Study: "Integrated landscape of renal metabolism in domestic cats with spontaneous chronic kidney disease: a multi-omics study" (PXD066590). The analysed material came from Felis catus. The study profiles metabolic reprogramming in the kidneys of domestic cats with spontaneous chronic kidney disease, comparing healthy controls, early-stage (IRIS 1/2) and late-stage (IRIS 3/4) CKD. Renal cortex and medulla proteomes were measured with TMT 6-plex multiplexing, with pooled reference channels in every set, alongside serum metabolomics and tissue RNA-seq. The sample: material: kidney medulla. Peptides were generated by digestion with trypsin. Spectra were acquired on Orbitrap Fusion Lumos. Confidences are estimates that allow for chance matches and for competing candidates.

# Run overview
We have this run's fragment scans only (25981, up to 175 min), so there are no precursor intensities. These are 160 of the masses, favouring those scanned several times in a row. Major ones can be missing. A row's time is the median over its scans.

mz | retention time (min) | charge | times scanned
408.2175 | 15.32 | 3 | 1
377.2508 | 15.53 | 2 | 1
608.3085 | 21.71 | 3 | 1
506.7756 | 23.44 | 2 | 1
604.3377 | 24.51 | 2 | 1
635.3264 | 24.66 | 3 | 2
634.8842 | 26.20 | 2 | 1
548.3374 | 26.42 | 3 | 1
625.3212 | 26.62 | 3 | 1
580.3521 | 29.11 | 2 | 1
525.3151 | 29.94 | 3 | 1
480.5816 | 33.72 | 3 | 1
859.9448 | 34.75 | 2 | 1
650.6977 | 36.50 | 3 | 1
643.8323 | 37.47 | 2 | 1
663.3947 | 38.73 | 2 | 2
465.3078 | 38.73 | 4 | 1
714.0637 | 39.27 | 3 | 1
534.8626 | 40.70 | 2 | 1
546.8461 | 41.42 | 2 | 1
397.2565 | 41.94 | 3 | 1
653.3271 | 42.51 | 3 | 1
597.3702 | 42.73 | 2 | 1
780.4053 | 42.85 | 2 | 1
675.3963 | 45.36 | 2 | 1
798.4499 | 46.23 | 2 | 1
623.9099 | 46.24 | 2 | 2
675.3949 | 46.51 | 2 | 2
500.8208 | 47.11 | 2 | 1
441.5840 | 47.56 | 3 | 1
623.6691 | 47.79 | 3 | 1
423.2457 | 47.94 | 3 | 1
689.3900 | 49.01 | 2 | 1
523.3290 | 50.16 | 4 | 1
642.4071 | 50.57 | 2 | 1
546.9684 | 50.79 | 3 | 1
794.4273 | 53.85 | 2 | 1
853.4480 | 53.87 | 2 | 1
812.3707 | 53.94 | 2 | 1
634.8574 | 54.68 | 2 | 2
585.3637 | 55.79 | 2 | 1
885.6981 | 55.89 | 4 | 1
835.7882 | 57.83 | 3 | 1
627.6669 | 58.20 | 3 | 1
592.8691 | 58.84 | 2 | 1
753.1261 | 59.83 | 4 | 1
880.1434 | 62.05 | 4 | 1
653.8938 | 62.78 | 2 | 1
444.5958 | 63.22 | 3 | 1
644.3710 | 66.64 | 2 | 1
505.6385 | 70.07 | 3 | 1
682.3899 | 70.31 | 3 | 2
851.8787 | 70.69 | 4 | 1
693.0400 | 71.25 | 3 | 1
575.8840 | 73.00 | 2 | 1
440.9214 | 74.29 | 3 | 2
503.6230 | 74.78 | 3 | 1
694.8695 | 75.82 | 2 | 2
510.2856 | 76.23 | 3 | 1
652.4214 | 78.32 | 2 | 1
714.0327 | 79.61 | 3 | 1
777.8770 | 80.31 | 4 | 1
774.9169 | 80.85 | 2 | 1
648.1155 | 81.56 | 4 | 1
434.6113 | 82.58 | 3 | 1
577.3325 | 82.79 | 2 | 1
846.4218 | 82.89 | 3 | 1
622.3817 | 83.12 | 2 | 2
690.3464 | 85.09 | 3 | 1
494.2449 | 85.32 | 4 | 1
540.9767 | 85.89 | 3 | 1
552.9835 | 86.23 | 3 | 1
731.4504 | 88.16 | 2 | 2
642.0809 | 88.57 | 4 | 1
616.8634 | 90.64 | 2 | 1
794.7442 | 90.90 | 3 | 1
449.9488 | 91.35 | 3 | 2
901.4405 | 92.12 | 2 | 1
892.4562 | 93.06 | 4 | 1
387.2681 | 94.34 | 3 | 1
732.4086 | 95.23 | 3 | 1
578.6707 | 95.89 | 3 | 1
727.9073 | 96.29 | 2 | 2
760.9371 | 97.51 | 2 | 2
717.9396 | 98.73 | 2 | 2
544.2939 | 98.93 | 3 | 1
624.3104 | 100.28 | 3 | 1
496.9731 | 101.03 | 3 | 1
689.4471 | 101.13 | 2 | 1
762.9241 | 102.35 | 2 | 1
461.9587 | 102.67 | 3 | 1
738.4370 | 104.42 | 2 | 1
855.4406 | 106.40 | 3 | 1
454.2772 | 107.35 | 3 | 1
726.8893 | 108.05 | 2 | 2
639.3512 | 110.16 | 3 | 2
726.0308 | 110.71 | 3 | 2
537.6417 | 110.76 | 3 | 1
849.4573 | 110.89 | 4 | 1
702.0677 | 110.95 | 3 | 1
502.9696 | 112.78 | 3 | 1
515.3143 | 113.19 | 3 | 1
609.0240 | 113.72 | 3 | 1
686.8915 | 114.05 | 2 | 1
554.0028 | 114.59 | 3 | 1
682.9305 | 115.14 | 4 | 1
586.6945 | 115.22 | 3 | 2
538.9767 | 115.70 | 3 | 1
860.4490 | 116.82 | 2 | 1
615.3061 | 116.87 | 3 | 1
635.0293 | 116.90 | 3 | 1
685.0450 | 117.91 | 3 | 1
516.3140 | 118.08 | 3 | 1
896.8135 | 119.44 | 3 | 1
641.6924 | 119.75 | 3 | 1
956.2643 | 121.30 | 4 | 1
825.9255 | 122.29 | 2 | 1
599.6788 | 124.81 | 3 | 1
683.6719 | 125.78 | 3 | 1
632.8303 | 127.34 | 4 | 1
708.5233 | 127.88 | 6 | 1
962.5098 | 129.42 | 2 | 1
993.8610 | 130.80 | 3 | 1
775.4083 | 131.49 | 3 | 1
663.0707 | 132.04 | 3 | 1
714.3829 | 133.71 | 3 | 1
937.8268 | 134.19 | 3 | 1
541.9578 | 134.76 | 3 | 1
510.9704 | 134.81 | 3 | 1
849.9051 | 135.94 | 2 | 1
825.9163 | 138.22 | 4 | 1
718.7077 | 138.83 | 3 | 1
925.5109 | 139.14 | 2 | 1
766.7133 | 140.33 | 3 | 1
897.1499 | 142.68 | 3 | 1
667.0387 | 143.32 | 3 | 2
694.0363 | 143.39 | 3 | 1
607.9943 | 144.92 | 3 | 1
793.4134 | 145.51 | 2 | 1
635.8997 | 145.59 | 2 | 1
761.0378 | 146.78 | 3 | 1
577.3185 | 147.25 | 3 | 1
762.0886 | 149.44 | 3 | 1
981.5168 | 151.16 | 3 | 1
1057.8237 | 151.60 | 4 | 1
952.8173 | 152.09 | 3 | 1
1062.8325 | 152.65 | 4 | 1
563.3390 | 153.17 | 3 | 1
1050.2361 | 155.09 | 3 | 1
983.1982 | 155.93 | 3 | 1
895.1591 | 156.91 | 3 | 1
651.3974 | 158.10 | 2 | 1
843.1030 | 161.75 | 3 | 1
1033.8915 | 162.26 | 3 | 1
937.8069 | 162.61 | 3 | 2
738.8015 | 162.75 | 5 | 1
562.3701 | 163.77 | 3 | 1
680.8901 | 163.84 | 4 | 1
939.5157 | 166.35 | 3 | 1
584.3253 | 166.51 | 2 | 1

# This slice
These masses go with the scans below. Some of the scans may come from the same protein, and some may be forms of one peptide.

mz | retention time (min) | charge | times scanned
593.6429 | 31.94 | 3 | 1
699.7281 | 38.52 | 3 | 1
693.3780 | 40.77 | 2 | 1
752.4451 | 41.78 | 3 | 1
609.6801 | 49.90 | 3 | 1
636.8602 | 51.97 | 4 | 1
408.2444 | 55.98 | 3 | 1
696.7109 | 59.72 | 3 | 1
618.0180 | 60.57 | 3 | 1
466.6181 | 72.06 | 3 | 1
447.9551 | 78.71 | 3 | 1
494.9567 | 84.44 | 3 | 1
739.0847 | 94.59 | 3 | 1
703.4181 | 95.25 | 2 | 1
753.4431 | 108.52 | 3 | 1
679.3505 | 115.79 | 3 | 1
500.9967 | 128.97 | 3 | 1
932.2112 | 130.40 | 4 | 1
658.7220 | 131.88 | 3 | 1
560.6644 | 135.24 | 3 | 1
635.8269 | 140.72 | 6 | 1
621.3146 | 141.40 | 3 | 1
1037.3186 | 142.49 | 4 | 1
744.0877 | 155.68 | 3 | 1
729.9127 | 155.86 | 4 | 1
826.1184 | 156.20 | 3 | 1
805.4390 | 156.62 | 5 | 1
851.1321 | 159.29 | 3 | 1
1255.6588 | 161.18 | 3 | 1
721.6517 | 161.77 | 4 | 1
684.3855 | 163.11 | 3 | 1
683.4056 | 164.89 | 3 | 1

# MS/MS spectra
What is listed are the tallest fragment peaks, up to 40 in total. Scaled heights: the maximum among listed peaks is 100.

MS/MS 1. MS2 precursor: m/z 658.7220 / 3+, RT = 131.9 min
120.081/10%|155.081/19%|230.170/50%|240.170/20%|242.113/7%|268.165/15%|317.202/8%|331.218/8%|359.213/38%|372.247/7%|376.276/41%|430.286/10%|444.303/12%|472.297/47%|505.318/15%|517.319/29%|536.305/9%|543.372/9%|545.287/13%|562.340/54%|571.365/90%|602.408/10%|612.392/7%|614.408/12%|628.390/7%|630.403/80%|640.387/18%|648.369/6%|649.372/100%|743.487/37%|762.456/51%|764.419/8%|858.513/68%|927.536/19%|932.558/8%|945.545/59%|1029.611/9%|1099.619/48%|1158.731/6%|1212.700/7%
Candidates:
1. (tmt)-SISIIDSPGILSGEK(tmt) (prob. 0.99)
What each peak is: 155.081 internal PG, 230.170 tag ion, 242.113 internal SPG, 268.165 internal PGI, 317.202 b1, 376.276 y1, 430.286 b2, 505.318 y2, 517.319 b3, 562.340 y3, 602.408 a4, 612.392 b4-H2O, 630.403 b4, 649.372 y4, 743.487 b5, 762.456 y5, 858.513 b6, 927.536 b7-H2O, 932.558 y7, 945.545 b7, 1029.611 y8, 1099.619 b9, 1212.700 b10

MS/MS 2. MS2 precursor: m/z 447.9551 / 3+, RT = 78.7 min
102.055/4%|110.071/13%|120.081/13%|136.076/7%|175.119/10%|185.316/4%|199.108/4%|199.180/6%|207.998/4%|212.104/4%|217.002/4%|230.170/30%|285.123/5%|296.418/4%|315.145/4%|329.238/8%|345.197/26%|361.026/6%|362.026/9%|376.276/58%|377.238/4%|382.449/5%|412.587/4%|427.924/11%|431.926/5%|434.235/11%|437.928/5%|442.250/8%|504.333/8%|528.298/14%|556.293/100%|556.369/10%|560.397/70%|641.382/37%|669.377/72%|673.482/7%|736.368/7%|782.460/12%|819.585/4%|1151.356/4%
Candidates:
1. (tmt)-DPNIIIAK(tmt) (prob. 0.99)
What each peak is: 212.104 internal PN, 230.170 tag ion, 345.197 b1, 376.276 y1, 442.250 b2, 528.298 a3, 556.293 b3, 560.397 y3, 641.382 a4, 669.377 b4, 673.482 y4, 782.460 b5

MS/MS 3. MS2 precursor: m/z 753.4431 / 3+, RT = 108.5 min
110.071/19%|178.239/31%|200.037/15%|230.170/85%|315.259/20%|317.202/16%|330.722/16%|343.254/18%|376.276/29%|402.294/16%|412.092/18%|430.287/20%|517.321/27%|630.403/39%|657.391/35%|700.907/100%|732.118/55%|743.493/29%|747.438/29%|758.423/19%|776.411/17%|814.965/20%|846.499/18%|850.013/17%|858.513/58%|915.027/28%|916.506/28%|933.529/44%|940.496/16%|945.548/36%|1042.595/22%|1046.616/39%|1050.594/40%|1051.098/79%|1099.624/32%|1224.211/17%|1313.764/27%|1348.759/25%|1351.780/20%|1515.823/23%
Compared with scan 1, this peptide measures about 284.16 Da heavier. Shared peaks include scan 1's b1, b2, b3, b4, b5, b6, b7 and b9. Shifted by that mass: scan 1's y3 to 846.499 (y5 here), y4 to 933.529 (y6 here), y5 to 1046.616 (y7 here), y8 to 1313.764 (y10 here).
Candidates:
1. (tmt)-SISIIDSPGILSGEK(tmt)QR (prob. 0.99)
What each peak is: 230.170 tag ion, 317.202 b1, 330.722 y3(2+), 402.294 a2, 430.287 b2, 517.321 b3, 630.403 b4, 657.391 y10(2+), 700.907 y11(2+), 743.493 b5, 747.438 precursor-H2O(3+), 758.423 y12(2+), 814.965 y13(2+), 846.499 y5, 858.513 b6, 915.027 y15(2+), 916.506 y6-NH3, 933.529 y6, 945.548 b7, 1042.595 b8, 1046.616 y7, 1099.624 b9, 1313.764 y10, 1515.823 y12

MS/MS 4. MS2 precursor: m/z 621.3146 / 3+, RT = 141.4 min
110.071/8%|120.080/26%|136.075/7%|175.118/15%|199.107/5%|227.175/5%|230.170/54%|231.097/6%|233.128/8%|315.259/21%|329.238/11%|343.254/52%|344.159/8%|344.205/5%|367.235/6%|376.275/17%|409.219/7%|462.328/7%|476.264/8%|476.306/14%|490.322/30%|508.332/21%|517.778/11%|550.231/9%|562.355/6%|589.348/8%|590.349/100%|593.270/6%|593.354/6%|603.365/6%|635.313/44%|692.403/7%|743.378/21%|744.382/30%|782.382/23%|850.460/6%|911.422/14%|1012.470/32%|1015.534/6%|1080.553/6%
Candidates:
1. (tmt)-VFNPYTEFPEFSR (prob. 0.99)
What each peak is: 120.080 Imm-F, 136.075 Imm-Y, 175.118 y1, 230.170 tag ion, 231.097 internal TE, 329.238 b1, 409.219 y3, 476.306 b2, 562.355 a3, 590.349 b3, 635.313 y5, 782.382 y6, 850.460 b5, 911.422 y7, 1012.470 y8, 1080.553 b7

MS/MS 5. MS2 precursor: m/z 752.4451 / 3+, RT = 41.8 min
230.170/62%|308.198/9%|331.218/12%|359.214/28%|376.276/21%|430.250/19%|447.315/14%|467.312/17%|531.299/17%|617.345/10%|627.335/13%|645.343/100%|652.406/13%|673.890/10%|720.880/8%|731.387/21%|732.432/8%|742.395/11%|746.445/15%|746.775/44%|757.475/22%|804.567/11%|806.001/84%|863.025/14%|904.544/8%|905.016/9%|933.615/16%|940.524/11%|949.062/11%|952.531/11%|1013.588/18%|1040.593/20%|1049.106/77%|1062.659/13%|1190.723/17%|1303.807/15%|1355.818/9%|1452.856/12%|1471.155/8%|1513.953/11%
Candidates:
1. (tmt)-EATNPPIIQEEK(tmt)AK(tmt) (prob. 0.99)
What each peak is: 230.170 tag ion, 308.198 internal PPI, 331.218 a1, 359.214 b1, 376.276 y1, 430.250 b2, 447.315 y2, 467.312 y4(2+), 531.299 b3, 617.345 a4, 627.335 b4-H2O, 645.343 b4, 652.406 y7(2+), 742.395 b5, 746.445 precursor-H2O(3+), 746.775 precursor-NH3(3+), 757.475 y9(2+), 804.567 y3, 806.001 y10(2+), 863.025 y11(2+), 904.544 y12-H2O(2+), 905.016 b12(2+), 933.615 y4, 940.524 b13(2+), 949.062 y13(2+), 952.531 b7, 1062.659 y5, 1190.723 y6, 1303.807 y7, 1513.953 y9

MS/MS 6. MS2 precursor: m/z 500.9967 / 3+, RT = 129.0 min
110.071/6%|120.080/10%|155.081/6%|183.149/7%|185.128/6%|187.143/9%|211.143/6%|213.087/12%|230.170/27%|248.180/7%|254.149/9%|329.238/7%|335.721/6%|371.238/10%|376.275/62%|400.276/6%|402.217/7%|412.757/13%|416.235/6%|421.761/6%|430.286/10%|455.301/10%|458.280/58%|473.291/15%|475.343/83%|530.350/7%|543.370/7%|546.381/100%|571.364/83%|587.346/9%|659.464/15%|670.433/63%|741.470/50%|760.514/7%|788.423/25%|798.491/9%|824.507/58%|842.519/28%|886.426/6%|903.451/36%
Candidates:
1. (tmt)-DLIVATIAVK(tmt) (prob. 0.99)
What each peak is: 185.128 internal IA, 230.170 tag ion, 376.275 y1, 430.286 a2, 458.280 b2, 475.343 y2, 543.370 a3, 546.381 y3, 571.364 b3, 659.464 y4, 670.433 b4, 741.470 b5, 760.514 y5, 824.507 b6-H2O, 842.519 b6

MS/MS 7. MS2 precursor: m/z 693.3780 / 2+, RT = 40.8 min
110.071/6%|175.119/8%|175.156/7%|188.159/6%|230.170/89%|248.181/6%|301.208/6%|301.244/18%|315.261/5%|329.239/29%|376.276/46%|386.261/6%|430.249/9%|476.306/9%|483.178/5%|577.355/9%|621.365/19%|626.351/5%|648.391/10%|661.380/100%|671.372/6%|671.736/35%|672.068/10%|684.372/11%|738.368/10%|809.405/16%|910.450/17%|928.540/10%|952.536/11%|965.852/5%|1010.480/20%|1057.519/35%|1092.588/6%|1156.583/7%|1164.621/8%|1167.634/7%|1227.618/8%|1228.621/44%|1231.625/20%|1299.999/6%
Candidates:
1. (tmt)-VFANEVNAHR (prob. 0.40)
What each peak is: 110.071 Imm-H, 175.119 y1, 230.170 tag ion, 301.244 a1, 329.239 b1, 476.306 b2, 661.380 b4, 684.372 precursor-H2O(2+), 910.450 y8, 1057.519 y9

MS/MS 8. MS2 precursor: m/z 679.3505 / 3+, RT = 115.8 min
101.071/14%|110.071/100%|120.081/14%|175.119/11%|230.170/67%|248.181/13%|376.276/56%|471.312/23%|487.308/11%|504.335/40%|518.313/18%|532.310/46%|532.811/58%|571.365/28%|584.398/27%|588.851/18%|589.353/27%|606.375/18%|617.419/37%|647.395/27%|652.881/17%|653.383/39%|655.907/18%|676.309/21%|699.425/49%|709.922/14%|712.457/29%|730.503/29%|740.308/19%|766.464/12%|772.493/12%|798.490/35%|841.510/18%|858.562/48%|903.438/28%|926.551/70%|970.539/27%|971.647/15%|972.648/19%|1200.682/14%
Candidates:
1. (tmt)-QLLQEEVGAVGMETM(ox)R (prob. 0.50)
2. (tmt)-QLLQEEVGAVGM(ox)ETMR (prob. 0.40)
The peaks do not settle the modification site.
What each peak is, taking the likeliest candidate: 101.071 Imm-Q, 175.119 y1, 230.170 tag ion, 471.312 b2, 584.398 b3, 676.309 y6-CH4SO, 712.457 b4, 740.308 y6, 903.438 y9-CH4SO, 970.539 b6

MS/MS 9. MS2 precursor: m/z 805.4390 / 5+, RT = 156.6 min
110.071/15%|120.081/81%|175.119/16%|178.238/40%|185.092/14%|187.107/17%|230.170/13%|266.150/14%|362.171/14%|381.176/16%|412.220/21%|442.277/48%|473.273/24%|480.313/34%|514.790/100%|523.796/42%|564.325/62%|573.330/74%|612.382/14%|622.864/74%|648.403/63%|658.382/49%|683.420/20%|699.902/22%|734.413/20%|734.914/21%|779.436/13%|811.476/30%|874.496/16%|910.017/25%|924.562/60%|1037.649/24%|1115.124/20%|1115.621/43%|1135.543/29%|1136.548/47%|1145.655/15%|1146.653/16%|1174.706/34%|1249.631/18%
Candidates:
1. (tmt)-LHPAPEATVVATC(cam)AFPSVQAAVDSTVHILQAAVPVAR (prob. 0.90)
What each peak is: 110.071 Imm-H, 120.081 Imm-F, 175.119 y1, 185.092 internal PS, 187.107 internal SV, 230.170 tag ion, 266.150 internal PAP, 412.220 internal PSVQ, 442.277 y4, 473.273 b7(2+), 480.313 b2, 514.790 b8-H2O(2+), 523.796 b8(2+), 564.325 b9-H2O(2+), 573.330 b9(2+), 612.382 y6, 622.864 b10(2+), 648.403 b4, 658.382 b11(2+), 683.420 y7, 699.902 b12-H2O(2+), 811.476 y8, 874.496 b6, 924.562 y9, 1037.649 y10, 1115.124 y22(2+), 1115.621 y22(2+)+i, 1145.655 b9, 1146.653 b9+i, 1174.706 y11

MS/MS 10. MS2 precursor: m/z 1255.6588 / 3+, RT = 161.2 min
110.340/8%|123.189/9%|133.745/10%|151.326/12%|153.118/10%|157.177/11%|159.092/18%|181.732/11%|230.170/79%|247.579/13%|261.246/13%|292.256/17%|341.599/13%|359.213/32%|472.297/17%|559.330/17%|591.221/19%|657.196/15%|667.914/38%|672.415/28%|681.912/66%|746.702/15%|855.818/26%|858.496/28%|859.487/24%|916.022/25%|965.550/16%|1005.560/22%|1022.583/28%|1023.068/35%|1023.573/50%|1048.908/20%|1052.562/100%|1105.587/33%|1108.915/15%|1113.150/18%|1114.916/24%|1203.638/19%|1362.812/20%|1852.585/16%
Candidates:
1. (tmt)-EISLWFK(tmt)PEELVDYK(tmt)PC(cam)AFDWIYE (prob. 0.90)
What each peak is: 159.092 Imm-W, 230.170 tag ion, 359.213 b1, 472.297 b2, 559.330 b3, 591.221 internal PC(cam)AFD, 672.415 b4, 681.912 b7(2+), 858.496 b5, 859.487 b10(2+), 916.022 b11(2+), 965.550 b12(2+), 1005.560 b6, 1023.068 b13(2+), 1023.573 b13(2+)+i, 1362.812 b7

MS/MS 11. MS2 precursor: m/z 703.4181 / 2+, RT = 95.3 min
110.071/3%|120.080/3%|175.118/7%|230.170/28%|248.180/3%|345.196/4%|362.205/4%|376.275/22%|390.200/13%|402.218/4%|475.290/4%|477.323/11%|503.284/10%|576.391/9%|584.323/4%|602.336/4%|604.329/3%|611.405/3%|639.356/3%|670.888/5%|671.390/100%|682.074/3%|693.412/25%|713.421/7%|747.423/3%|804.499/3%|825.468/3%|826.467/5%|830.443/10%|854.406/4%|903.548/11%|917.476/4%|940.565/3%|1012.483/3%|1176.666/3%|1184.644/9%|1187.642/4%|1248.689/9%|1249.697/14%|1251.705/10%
Candidates:
1. (tmt)-DGSLIDSIK(tmt) (prob. 0.99)
What each peak is: 230.170 tag ion, 345.196 b1, 376.275 y1, 402.218 b2, 576.391 y3, 584.323 b4-H2O, 602.336 b4, 804.499 y5, 830.443 b6, 917.476 b7

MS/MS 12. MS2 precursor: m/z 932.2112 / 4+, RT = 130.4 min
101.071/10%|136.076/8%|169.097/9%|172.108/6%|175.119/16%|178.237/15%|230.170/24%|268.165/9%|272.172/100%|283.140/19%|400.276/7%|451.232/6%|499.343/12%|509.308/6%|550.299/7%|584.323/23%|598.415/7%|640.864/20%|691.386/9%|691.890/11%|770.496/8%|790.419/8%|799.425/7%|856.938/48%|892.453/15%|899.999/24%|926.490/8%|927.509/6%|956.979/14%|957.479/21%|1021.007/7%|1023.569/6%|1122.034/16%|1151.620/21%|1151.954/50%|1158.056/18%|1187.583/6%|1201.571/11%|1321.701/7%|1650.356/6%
Candidates:
1. (tmt)-VRYEGGYLLTSEDAEQSDASPGQPAVLQVDQTA via the M+2 peak (prob. 0.90)
What each peak is: 101.071 Imm-Q, 136.076 Imm-Y, 230.170 tag ion, 268.165 internal PAV, 283.140 internal PGQ, 451.232 internal PGQPA, 509.308 internal PAVLQ, 550.299 internal PGQPAV, 584.323 b8(2+), 640.864 b9(2+), 691.386 b10(2+), 691.890 b10(2+)+i, 790.419 b12-H2O(2+), 799.425 b12(2+), 856.938 b13(2+), 892.453 b14(2+), 926.490 y9-H2O, 956.979 b15(2+), 957.479 b15(2+)+i, 1021.007 b16(2+), 1122.034 b18(2+)

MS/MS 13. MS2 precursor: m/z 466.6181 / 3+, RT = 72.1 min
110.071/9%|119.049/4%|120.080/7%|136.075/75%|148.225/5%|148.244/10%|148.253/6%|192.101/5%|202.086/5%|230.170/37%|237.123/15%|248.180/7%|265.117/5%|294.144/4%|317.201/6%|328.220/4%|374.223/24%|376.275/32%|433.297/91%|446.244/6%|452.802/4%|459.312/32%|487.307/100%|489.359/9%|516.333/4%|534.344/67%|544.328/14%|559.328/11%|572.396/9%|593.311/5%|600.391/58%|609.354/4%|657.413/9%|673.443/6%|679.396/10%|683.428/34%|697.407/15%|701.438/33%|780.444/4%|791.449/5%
Candidates:
1. (tmt)-SGLLTYTGK(tmt) (prob. 0.99)
What each peak is: 136.075 Imm-Y, 230.170 tag ion, 237.123 internal TY-CO, 265.117 internal TY, 317.201 b1, 328.220 internal LLT, 374.223 b2, 376.275 y1, 433.297 y2, 459.312 a3, 487.307 b3, 516.333 y3-H2O, 534.344 y3, 572.396 a4, 600.391 b4, 673.443 a5, 679.396 y4-H2O, 683.428 b5-H2O, 697.407 y4, 701.438 b5, 780.444 y5-H2O

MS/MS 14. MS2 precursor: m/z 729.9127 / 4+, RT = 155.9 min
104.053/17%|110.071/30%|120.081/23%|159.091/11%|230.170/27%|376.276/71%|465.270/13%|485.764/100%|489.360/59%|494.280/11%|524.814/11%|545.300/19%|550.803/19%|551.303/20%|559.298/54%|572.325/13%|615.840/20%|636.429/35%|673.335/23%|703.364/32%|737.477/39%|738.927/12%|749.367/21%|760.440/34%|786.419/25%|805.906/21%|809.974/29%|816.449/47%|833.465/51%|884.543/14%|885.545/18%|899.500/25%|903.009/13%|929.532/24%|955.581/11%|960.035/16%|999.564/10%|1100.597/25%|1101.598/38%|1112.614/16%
Candidates:
1. (tmt)-VNDDIIVNWVNETLK(tmt)EAEK(tmt) (prob. 0.90)
What each peak is: 159.091 Imm-W, 230.170 tag ion, 376.276 y1, 673.335 b4, 760.440 y9(2+), 786.419 b5, 809.974 y10(2+), 899.500 b6, 903.009 y11(2+), 960.035 y12(2+), 1112.614 b8
Likely co-fragmented peptide: (tmt)-VNEMIIGGGMAFTFLK(tmt), 3+, precursor 729.41. Ions: 489.360 y2, 572.325 b3, 636.429 y3, 703.364 b4, 737.477 y4, 816.449 b5, 884.543 y5, 929.532 b6, 955.581 y6, 1100.597 b9

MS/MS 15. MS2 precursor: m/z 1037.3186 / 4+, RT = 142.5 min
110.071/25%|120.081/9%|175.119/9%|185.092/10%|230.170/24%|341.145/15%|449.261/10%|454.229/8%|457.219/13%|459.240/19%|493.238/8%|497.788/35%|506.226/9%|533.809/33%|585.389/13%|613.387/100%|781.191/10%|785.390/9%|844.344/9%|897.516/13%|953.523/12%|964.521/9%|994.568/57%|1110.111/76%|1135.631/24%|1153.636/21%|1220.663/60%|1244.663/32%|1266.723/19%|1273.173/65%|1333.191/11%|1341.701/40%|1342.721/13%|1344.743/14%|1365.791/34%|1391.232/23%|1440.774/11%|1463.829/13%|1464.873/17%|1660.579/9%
Candidates:
1. (ac)-AAAK(tmt)PENLSLVVHGPGDLRLENYPIPEPGPNEVLLR (prob. 0.90)
What each peak is: 110.071 Imm-H, 175.119 y1, 185.092 b2, 230.170 tag ion, 341.145 internal PEN, 449.261 y8(2+), 454.229 internal PENL, 497.788 y9(2+), 533.809 b8(2+), 585.389 a4, 613.387 b4, 897.516 y8, 953.523 b7, 964.521 b17(2+), 994.568 y9, 1110.111 y19(2+), 1135.631 b9-H2O, 1153.636 b9, 1220.663 y11, 1244.663 y22(2+), 1266.723 b10, 1273.173 y23(2+), 1333.191 y24-NH3(2+), 1341.701 y24(2+), 1365.791 b11, 1391.232 y25(2+), 1440.774 y26(2+), 1464.873 b12

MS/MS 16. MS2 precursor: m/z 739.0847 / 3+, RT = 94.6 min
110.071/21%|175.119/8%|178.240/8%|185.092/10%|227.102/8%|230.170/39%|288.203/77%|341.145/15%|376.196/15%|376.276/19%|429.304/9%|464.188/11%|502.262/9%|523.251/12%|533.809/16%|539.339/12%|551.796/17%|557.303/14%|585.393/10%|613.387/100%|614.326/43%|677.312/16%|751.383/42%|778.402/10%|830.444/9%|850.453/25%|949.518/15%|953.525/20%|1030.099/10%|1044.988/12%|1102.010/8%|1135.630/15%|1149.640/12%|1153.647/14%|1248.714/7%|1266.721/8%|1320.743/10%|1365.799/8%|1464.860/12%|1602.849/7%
Against scan 15, the neutral mass is about 1931.01 Da lighter. Shared peaks include scan 15's b4, b7, b8(2+), b9, b10, b11, b12 and y1. Shifted by that mass, divided by the ion's charge: that scan's y24(2+) to 376.196 (y7(2+) here).
Candidates:
1. (ac)-AAAK(tmt)PENLSLVVHGPGDLR (prob. 0.99)
What each peak is: 110.071 Imm-H, 175.119 y1, 185.092 b2, 227.102 internal PE, 230.170 tag ion, 288.203 y2, 341.145 internal PEN, 376.196 y7(2+), 429.304 internal AK(tmt), 533.809 b8(2+), 557.303 y5, 585.393 a4, 613.387 b4, 614.326 y6, 751.383 y7, 850.453 y8, 949.518 y9, 953.525 b7, 1135.630 b9-H2O, 1149.640 y11, 1153.647 b9, 1248.714 b10-H2O, 1266.721 b10, 1365.799 b11, 1464.860 b12, 1602.849 y15

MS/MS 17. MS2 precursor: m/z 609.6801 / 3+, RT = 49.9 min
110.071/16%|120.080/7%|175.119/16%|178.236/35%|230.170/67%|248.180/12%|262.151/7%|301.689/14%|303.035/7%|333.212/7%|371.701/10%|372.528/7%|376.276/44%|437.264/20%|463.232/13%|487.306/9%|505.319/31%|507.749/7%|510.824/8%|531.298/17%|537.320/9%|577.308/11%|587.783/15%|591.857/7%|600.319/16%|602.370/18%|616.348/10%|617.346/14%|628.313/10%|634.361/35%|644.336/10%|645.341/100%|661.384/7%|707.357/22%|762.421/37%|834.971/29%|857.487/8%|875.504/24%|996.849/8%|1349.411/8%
Compared with scan 5, the neutral mass is about 428.30 Da lighter. Shared peaks include that scan's b3, b4 and y1. Shifted by that mass, divided by the ion's charge: scan 5's y4 to 505.319 (y2 here), y5 to 634.361 (y3 here), y6 to 762.421 (y4 here), y7 to 875.504 (y5 here), y10(2+) to 591.857 (y8(2+) here).
Candidates:
1. (tmt)-EATNPPIIQEEK(tmt) (prob. 0.99)
What each peak is: 230.170 tag ion, 376.276 y1, 487.306 y2-H2O, 505.319 y2, 531.298 b3, 591.857 y8(2+), 616.348 y3-H2O, 617.346 a4, 628.313 b4-NH3, 634.361 y3, 645.341 b4, 762.421 y4, 857.487 y5-H2O, 875.504 y5

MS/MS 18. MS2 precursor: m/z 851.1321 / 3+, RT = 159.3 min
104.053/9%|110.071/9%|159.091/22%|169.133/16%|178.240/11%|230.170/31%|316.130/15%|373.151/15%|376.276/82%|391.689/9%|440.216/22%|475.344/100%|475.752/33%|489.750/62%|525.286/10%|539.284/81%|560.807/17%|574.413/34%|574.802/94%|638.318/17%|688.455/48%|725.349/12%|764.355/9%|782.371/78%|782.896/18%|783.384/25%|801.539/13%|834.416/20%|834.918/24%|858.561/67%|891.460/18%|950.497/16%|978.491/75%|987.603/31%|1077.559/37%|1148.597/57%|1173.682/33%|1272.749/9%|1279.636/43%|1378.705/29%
Candidates:
1. (tmt)-YMNSGPVVAMVWEGLNVVK(tmt) (prob. 0.99)
What each peak is: 104.053 Imm-M, 159.091 Imm-W, 230.170 tag ion, 316.130 internal WE, 373.151 internal WEG, 376.276 y1, 475.344 y2, 574.413 y3, 638.318 b3, 688.455 y4, 725.349 b4, 764.355 b5-H2O, 782.371 b5, 801.539 y5, 858.561 y6, 950.497 a7, 978.491 b7, 987.603 y7, 1077.559 b8, 1148.597 b9, 1173.682 y8, 1272.749 y9, 1279.636 b10, 1378.705 b11

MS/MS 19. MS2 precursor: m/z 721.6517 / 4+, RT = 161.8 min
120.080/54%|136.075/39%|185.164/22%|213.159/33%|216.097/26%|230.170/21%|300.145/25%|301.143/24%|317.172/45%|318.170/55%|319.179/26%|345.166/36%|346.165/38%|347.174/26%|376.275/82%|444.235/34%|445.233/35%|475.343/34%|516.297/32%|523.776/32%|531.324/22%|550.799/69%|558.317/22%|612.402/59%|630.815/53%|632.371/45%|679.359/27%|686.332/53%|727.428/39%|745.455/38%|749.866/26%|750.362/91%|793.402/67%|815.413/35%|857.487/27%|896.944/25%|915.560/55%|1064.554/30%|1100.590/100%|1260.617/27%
Candidates:
1. (tmt)-SAAGYNLTGLFVGSEGTLGLITAATLR via the M+1 peak (prob. 0.90)
What each peak is: 120.080 Imm-F, 136.075 Imm-Y, 230.170 tag ion, 516.297 b4, 531.324 y5, 632.371 y6, 679.359 b5, 745.455 y7, 793.402 b6, 915.560 y9, 1064.554 b9

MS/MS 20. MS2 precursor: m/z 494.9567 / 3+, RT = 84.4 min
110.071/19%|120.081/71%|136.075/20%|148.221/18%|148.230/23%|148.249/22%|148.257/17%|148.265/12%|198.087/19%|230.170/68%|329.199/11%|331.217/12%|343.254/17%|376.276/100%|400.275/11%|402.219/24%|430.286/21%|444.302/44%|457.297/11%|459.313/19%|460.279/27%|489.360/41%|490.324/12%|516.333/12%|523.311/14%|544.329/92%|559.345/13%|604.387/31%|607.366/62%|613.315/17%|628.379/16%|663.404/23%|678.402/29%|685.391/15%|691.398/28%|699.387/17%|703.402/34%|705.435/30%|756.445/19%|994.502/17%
Candidates:
1. (tmt)-ISNFSTDIK(tmt) (prob. 0.99)
What each peak is: 120.081 Imm-F, 230.170 tag ion, 343.254 b1, 376.276 y1, 430.286 b2, 489.360 y2, 516.333 a3, 544.329 b3, 604.387 y3, 663.404 a4, 691.398 b4, 705.435 y4, 994.502 b7

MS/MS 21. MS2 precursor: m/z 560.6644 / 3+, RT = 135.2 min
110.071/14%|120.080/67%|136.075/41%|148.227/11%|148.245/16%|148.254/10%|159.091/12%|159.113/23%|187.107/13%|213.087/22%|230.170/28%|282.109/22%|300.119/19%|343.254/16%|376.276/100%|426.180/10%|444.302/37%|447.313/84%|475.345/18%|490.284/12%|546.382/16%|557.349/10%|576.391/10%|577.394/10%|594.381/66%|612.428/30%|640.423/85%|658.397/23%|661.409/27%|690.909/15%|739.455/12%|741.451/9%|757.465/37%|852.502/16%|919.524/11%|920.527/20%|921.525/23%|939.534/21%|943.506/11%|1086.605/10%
Candidates:
1. (tmt)-LTPVPDSFFAK(tmt) (prob. 0.99)
What each peak is: 120.080 Imm-F, 213.087 internal PD, 230.170 tag ion, 282.109 internal PDS-H2O, 300.119 internal PDS, 343.254 b1, 376.276 y1, 444.302 b2, 447.313 y2, 594.381 y3, 612.428 a4, 640.423 b4, 741.451 y4, 852.502 b6, 921.525 b7-H2O, 939.534 b7, 943.506 y6, 1086.605 b8
Likely co-fragmented peptide: (tmt)-DLVTVYVDAVK(tmt), 3+, precursor 560.67. Ions: 475.345 y2, 546.382 y3, 557.349 b3, 658.397 b4, 661.409 y4, 757.465 b5, 920.527 b6

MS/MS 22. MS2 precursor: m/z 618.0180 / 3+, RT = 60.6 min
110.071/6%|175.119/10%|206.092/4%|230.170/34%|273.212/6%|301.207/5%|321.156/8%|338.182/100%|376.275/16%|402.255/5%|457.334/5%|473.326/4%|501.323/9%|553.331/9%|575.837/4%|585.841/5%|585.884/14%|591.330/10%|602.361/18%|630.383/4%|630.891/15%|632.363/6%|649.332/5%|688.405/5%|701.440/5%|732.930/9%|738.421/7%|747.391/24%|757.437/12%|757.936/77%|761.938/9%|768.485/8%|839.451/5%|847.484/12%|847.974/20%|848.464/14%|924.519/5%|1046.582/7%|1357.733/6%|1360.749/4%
Candidates:
1. (tmt)-ATVMDVK(tmt)PVDYR (prob. 0.99)
What each peak is: 175.119 y1, 230.170 tag ion, 273.212 a1, 301.207 b1, 321.156 y2-NH3, 338.182 y2, 402.255 b2, 457.334 internal VK(tmt), 473.326 a3, 501.323 b3, 553.331 y7(2+), 602.361 b7(2+), 632.363 b4, 649.332 y5, 747.391 b5, 757.936 b10(2+)

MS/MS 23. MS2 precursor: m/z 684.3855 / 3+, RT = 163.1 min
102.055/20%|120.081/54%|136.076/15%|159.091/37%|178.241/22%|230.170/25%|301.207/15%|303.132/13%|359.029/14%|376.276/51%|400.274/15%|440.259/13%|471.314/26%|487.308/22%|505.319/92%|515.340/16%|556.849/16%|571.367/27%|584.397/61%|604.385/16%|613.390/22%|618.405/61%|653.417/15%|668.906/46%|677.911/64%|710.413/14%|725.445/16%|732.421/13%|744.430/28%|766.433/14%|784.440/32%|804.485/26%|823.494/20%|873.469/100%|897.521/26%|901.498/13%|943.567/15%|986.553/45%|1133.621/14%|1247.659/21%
Candidates:
1. (tmt)-AVALC(cam)ELFNWLEK(tmt) (prob. 0.99)
What each peak is: 102.055 Imm-E, 120.081 Imm-F, 159.091 Imm-W, 230.170 tag ion, 301.207 b1, 376.276 y1, 400.274 b2, 471.314 b3, 487.308 y2-H2O, 505.319 y2, 584.397 b4, 618.405 y3, 744.430 b5, 804.485 y4, 873.469 b6, 901.498 y5-NH3, 986.553 b7, 1133.621 b8, 1247.659 b9

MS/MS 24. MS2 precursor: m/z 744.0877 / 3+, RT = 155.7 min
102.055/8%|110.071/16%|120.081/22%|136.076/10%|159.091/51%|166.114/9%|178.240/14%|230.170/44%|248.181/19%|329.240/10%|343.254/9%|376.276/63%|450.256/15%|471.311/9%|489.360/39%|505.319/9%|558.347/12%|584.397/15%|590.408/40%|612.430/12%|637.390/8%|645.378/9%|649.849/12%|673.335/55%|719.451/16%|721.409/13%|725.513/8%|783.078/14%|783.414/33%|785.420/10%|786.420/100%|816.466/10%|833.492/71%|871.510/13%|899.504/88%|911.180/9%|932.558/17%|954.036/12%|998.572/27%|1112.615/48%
Compared with scan 14, this peptide measures about 686.38 Da lighter. Shared peaks include that scan's b4, b5, b6, b8 and y1.
Candidates:
1. (tmt)-VNDDIIVNWVNETLK(tmt) (prob. 0.99)
What each peak is: 102.055 Imm-E, 159.091 Imm-W, 230.170 tag ion, 329.240 b1, 376.276 y1, 489.360 y2, 590.408 y3, 673.335 b4, 719.451 y4, 786.420 b5, 816.466 y5-NH3, 833.492 y5, 871.510 a6, 899.504 b6, 932.558 y6, 998.572 b7, 1112.615 b8

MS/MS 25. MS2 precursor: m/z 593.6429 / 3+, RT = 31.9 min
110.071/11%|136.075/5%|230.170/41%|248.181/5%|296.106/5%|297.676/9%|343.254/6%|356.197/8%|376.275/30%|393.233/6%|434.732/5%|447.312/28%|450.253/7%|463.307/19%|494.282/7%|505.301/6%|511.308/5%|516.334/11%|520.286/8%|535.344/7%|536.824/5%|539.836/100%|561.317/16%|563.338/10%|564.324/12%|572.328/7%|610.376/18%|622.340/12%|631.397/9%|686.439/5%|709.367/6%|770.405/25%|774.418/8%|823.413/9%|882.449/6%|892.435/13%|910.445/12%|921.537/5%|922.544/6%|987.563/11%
Candidates:
1. (tmt)-YTQSNSVC(cam)YAK(tmt) (prob. 0.99)
What each peak is: 136.075 Imm-Y, 230.170 tag ion, 376.275 y1, 393.233 b1, 447.312 y2, 494.282 b2, 610.376 y3, 622.340 b3, 709.367 b4, 770.405 y4, 823.413 b5, 882.449 a6, 892.435 b6-H2O, 910.445 b6

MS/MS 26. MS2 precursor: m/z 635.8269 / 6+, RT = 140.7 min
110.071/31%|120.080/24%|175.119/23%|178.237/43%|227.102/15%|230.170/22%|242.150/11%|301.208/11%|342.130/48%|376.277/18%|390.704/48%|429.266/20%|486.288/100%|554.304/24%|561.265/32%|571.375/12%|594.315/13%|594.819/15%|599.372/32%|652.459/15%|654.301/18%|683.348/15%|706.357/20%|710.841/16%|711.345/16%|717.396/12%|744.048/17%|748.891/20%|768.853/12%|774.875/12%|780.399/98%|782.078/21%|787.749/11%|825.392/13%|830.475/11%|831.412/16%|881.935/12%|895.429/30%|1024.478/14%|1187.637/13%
Candidates:
1. (tmt)-AQGLTGAILGHVGDGNFHC(cam)LLLVDPEDPEELHR via the M+1 peak (prob. 0.85)
What each peak is: 110.071 Imm-H, 120.080 Imm-F, 175.119 y1, 227.102 internal PE, 230.170 tag ion, 242.150 internal GAI, 301.208 b1, 342.130 internal DPE, 390.704 y6(2+), 429.266 b2, 486.288 b3, 554.304 y4, 561.265 y9(2+), 571.375 a4, 599.372 b4, 683.348 y5, 780.399 y6, 787.749 b21(3+), 895.429 y7, 1024.478 y8

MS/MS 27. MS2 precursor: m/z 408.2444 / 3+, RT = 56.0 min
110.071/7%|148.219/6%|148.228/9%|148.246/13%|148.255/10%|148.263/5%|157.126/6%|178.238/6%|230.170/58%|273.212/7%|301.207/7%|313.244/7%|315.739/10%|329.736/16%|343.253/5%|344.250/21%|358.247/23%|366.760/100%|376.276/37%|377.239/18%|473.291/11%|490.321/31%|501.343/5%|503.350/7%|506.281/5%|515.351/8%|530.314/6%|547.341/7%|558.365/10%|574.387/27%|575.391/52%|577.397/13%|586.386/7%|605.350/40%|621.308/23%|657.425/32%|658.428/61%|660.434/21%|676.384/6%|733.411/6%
Candidates:
1. (tmt)-FLDAGNK(tmt) (prob. 0.99)
What each peak is: 230.170 tag ion, 376.276 y1, 377.239 b1, 473.291 y2-NH3, 490.321 b2, 530.314 y3-NH3, 547.341 y3, 605.350 b3, 676.384 b4, 733.411 b5

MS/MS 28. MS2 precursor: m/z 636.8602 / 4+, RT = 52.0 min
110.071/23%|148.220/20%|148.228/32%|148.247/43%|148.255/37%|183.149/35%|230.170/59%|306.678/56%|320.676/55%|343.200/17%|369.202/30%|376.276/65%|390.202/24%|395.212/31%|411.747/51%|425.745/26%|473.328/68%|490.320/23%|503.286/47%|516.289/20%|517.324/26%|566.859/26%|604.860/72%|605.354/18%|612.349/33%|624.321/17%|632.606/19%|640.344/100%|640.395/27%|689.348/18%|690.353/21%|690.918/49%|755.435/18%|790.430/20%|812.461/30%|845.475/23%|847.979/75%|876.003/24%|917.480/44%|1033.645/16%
Candidates:
1. (tmt)-C(cam)LHPLANETFVAK(tmt)DNK(tmt) (prob. 0.99)
What each peak is: 110.071 Imm-H, 230.170 tag ion, 320.676 b3(2+), 369.202 b4(2+), 376.276 y1, 390.202 b1, 425.745 b5(2+), 490.320 y2, 503.286 b2, 517.324 y5(2+), 566.859 y6(2+), 612.349 a3, 624.321 b9-H2O(2+), 632.606 precursor-NH3(4+), 640.344 b3, 640.395 y7(2+), 690.918 y8(2+), 755.435 y9(2+), 812.461 y10(2+), 847.979 y11(2+), 1033.645 y5

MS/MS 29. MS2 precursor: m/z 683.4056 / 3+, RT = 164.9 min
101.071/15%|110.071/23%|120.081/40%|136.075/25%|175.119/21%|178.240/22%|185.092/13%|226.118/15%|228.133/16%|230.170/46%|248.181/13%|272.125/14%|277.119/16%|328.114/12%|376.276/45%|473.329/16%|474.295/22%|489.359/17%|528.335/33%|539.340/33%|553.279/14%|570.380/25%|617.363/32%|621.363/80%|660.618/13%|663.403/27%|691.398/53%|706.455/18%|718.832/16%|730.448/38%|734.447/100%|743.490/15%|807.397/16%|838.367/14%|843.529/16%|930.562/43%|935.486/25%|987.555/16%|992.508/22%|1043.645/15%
Candidates:
1. (tmt)-MIFIPSSISLLTVLER (prob. 0.99)
What each peak is: 120.081 Imm-F, 175.119 y1, 230.170 tag ion, 272.125 internal PSS, 474.295 b2, 617.363 y5, 621.363 b3, 706.455 a4, 730.448 y6, 734.447 b4, 843.529 y7, 930.562 y8, 987.555 b7-H2O, 1043.645 y9

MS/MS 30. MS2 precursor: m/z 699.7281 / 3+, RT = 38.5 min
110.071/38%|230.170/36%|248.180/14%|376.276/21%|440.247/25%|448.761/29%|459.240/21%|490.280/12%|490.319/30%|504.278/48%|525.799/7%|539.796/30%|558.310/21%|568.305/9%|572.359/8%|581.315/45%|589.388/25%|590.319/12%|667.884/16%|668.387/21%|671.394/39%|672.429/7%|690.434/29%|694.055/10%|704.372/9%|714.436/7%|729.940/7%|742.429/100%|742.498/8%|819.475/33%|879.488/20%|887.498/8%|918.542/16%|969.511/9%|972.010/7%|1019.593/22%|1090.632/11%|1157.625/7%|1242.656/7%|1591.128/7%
Candidates:
1. (tmt)-NDVLAHQATVETVNK(tmt) (prob. 0.99)
What each peak is: 110.071 Imm-H, 230.170 tag ion, 376.276 y1, 440.247 b6(2+), 459.240 b2, 490.319 y2, 504.278 b7(2+), 539.796 b8(2+), 558.310 b3, 572.359 y3-NH3, 581.315 b9-H2O(2+), 589.388 y3, 590.319 b9(2+), 671.394 b4, 672.429 y4-H2O, 690.434 y4, 694.055 precursor-NH3(3+), 704.372 b11(2+), 714.436 a5, 742.429 b5, 819.475 y5, 879.488 b6, 918.542 y6, 1019.593 y7, 1090.632 y8

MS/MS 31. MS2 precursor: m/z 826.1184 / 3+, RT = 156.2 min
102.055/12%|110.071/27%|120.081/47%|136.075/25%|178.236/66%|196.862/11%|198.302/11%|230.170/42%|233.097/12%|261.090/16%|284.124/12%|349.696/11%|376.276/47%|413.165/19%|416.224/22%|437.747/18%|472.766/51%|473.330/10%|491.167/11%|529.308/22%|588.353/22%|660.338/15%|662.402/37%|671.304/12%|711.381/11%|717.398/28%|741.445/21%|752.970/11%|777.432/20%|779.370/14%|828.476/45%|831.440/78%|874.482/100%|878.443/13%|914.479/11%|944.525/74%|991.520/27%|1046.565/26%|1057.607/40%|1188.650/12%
Candidates:
1. (tmt)-GTSLENLIMEITAPDSQAK(tmt) (prob. 0.99)
What each peak is: 102.055 Imm-E, 230.170 tag ion, 233.097 internal ME-CO, 261.090 internal ME, 284.124 internal APD, 376.276 y1, 437.747 y6(2+), 588.353 b4, 662.402 y4, 717.398 b5, 777.432 y5, 831.440 b6, 874.482 y6, 944.525 b7, 1046.565 y8, 1057.607 b8, 1188.650 b9

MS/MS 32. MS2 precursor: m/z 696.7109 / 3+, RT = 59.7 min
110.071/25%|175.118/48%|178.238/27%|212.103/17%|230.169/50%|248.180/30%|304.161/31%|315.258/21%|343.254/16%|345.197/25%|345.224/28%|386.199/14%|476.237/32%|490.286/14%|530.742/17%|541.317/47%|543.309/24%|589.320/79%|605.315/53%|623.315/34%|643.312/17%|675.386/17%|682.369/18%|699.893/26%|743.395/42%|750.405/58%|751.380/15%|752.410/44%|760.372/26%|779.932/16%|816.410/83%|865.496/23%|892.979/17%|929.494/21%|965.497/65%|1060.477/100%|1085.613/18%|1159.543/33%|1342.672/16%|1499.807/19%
Candidates:
1. (tmt)-DMLPGPYPK(tmt)TPEER (prob. 0.99)
What each peak is: 175.118 y1, 230.169 tag ion, 304.161 y2, 345.197 b1, 476.237 b2, 543.309 y7(2+), 589.320 b3, 743.395 b5, 750.405 y11(2+), 779.932 b10(2+), 892.979 b12(2+), 1085.613 y7, 1499.807 y11

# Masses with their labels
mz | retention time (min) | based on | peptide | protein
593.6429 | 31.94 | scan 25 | (tmt)-YTQSNSVC(cam)YAK(tmt) | ATIC
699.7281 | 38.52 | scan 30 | (tmt)-NDVLAHQATVETVNK(tmt) | MACF1
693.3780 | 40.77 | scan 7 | (tmt)-VFANEVNAHR (only a guess) | MACF1, if the peptide is right
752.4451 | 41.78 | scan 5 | (tmt)-EATNPPIIQEEK(tmt)AK(tmt) | PDIA3
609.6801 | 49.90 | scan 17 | (tmt)-EATNPPIIQEEK(tmt) | PDIA3
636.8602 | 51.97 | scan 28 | (tmt)-C(cam)LHPLANETFVAK(tmt)DNK(tmt) | FHL1
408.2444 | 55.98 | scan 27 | (tmt)-FLDAGNK(tmt) | PDIA3
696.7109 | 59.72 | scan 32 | (tmt)-DMLPGPYPK(tmt)TPEER | NMRK1
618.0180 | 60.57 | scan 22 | (tmt)-ATVMDVK(tmt)PVDYR | RPA1
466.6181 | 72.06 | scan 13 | (tmt)-SGLLTYTGK(tmt) | CYB5R1
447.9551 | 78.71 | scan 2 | (tmt)-DPNIIIAK(tmt) | PDIA3
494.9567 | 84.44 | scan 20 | (tmt)-ISNFSTDIK(tmt) | LCP1
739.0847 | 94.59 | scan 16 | (ac)-AAAK(tmt)PENLSLVVHGPGDLR | SORD
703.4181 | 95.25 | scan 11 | (tmt)-DGSLIDSIK(tmt) | GIPC2
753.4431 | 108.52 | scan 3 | (tmt)-SISIIDSPGILSGEK(tmt)QR | EHD4
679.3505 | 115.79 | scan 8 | (tmt)-QLLQEEVGAVGMETM(ox)R (site uncertain) | LDHD
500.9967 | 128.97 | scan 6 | (tmt)-DLIVATIAVK(tmt) | ATIC
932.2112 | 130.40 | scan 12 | (tmt)-VRYEGGYLLTSEDAEQSDASPGQPAVLQVDQTA via the M+2 peak | CAVIN2
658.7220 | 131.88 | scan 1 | (tmt)-SISIIDSPGILSGEK(tmt) | EHD4
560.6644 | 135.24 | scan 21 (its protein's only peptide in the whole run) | (tmt)-LTPVPDSFFAK(tmt) | PRPF6 (rests on one peptide)
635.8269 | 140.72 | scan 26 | (tmt)-AQGLTGAILGHVGDGNFHC(cam)LLLVDPEDPEELHR via the M+1 peak | LDHD
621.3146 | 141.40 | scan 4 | (tmt)-VFNPYTEFPEFSR | EF-hand domain family member D1 (A0ABI7YDQ4)
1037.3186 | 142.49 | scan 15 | (ac)-AAAK(tmt)PENLSLVVHGPGDLRLENYPIPEPGPNEVLLR | SORD
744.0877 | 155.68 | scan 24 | (tmt)-VNDDIIVNWVNETLK(tmt) | LCP1
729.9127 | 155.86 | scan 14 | (tmt)-VNDDIIVNWVNETLK(tmt)EAEK(tmt) | LCP1
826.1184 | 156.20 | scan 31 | (tmt)-GTSLENLIMEITAPDSQAK(tmt) | MACF1
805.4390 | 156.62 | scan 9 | (tmt)-LHPAPEATVVATC(cam)AFPSVQAAVDSTVHILQAAVPVAR | LDHD
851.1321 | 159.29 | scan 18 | (tmt)-YMNSGPVVAMVWEGLNVVK(tmt) | NME2
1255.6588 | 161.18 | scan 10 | (tmt)-EISLWFK(tmt)PEELVDYK(tmt)PC(cam)AFDWIYE | NME2
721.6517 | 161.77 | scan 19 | (tmt)-SAAGYNLTGLFVGSEGTLGLITAATLR via the M+1 peak | LDHD
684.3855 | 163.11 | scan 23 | (tmt)-AVALC(cam)ELFNWLEK(tmt) | XPNPEP1
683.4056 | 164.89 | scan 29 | (tmt)-MIFIPSSISLLTVLER | HSD17B11

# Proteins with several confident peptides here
- Scans 1 and 3: 2 peptides of EH domain containing 4 (EHD4, A0ABI7XMM9). These scans cover residues 151-167 of its 570 residues.
- Scans 2, 5, 17 and 27: 4 peptides of Protein disulfide-isomerase (PDIA3, A0ABI8ACP4). These scans cover residues 290-296, 426-433 and 483-496 of its 505 residues.
- Scans 6 and 25: 2 peptides of Bifunctional purine biosynthesis protein ATIC (ATIC, A0ABI7ZRX7). These scans cover residues 417-437 of its 592 residues.
- Scans 8, 9, 19 and 26: 4 peptides of D-lactate dehydrogenase (cytochrome) (LDHD, A0ABI7W2A6). These scans cover residues 236-299, 412-444 and 475-490 of its 508 residues.
- Scans 10 and 18: 2 peptides of Nucleoside diphosphate kinase (NME2, A0ABI7Y4P9). These scans cover residues 67-85 and 129-152 of its 152 residues.
- Scans 14, 20 and 24: 3 peptides of Lymphocyte cytosolic protein 1 (LCP1, A0ABI7ZKA3). These scans cover residues 410-418 and 640-658 of its 751 residues.
- Scans 15 and 16: 2 peptides of Sorbitol dehydrogenase (SORD, A0ABI8A7R5). These scans cover residues 2-37 of its 356 residues.
- Scans 30 and 31: 2 peptides of Microtubule actin crosslinking factor 1 (MACF1, A0ABI8AFZ0). These scans cover residues 4372-4390 and 6362-6376 of its 7545 residues. Scan 7 may belong here too.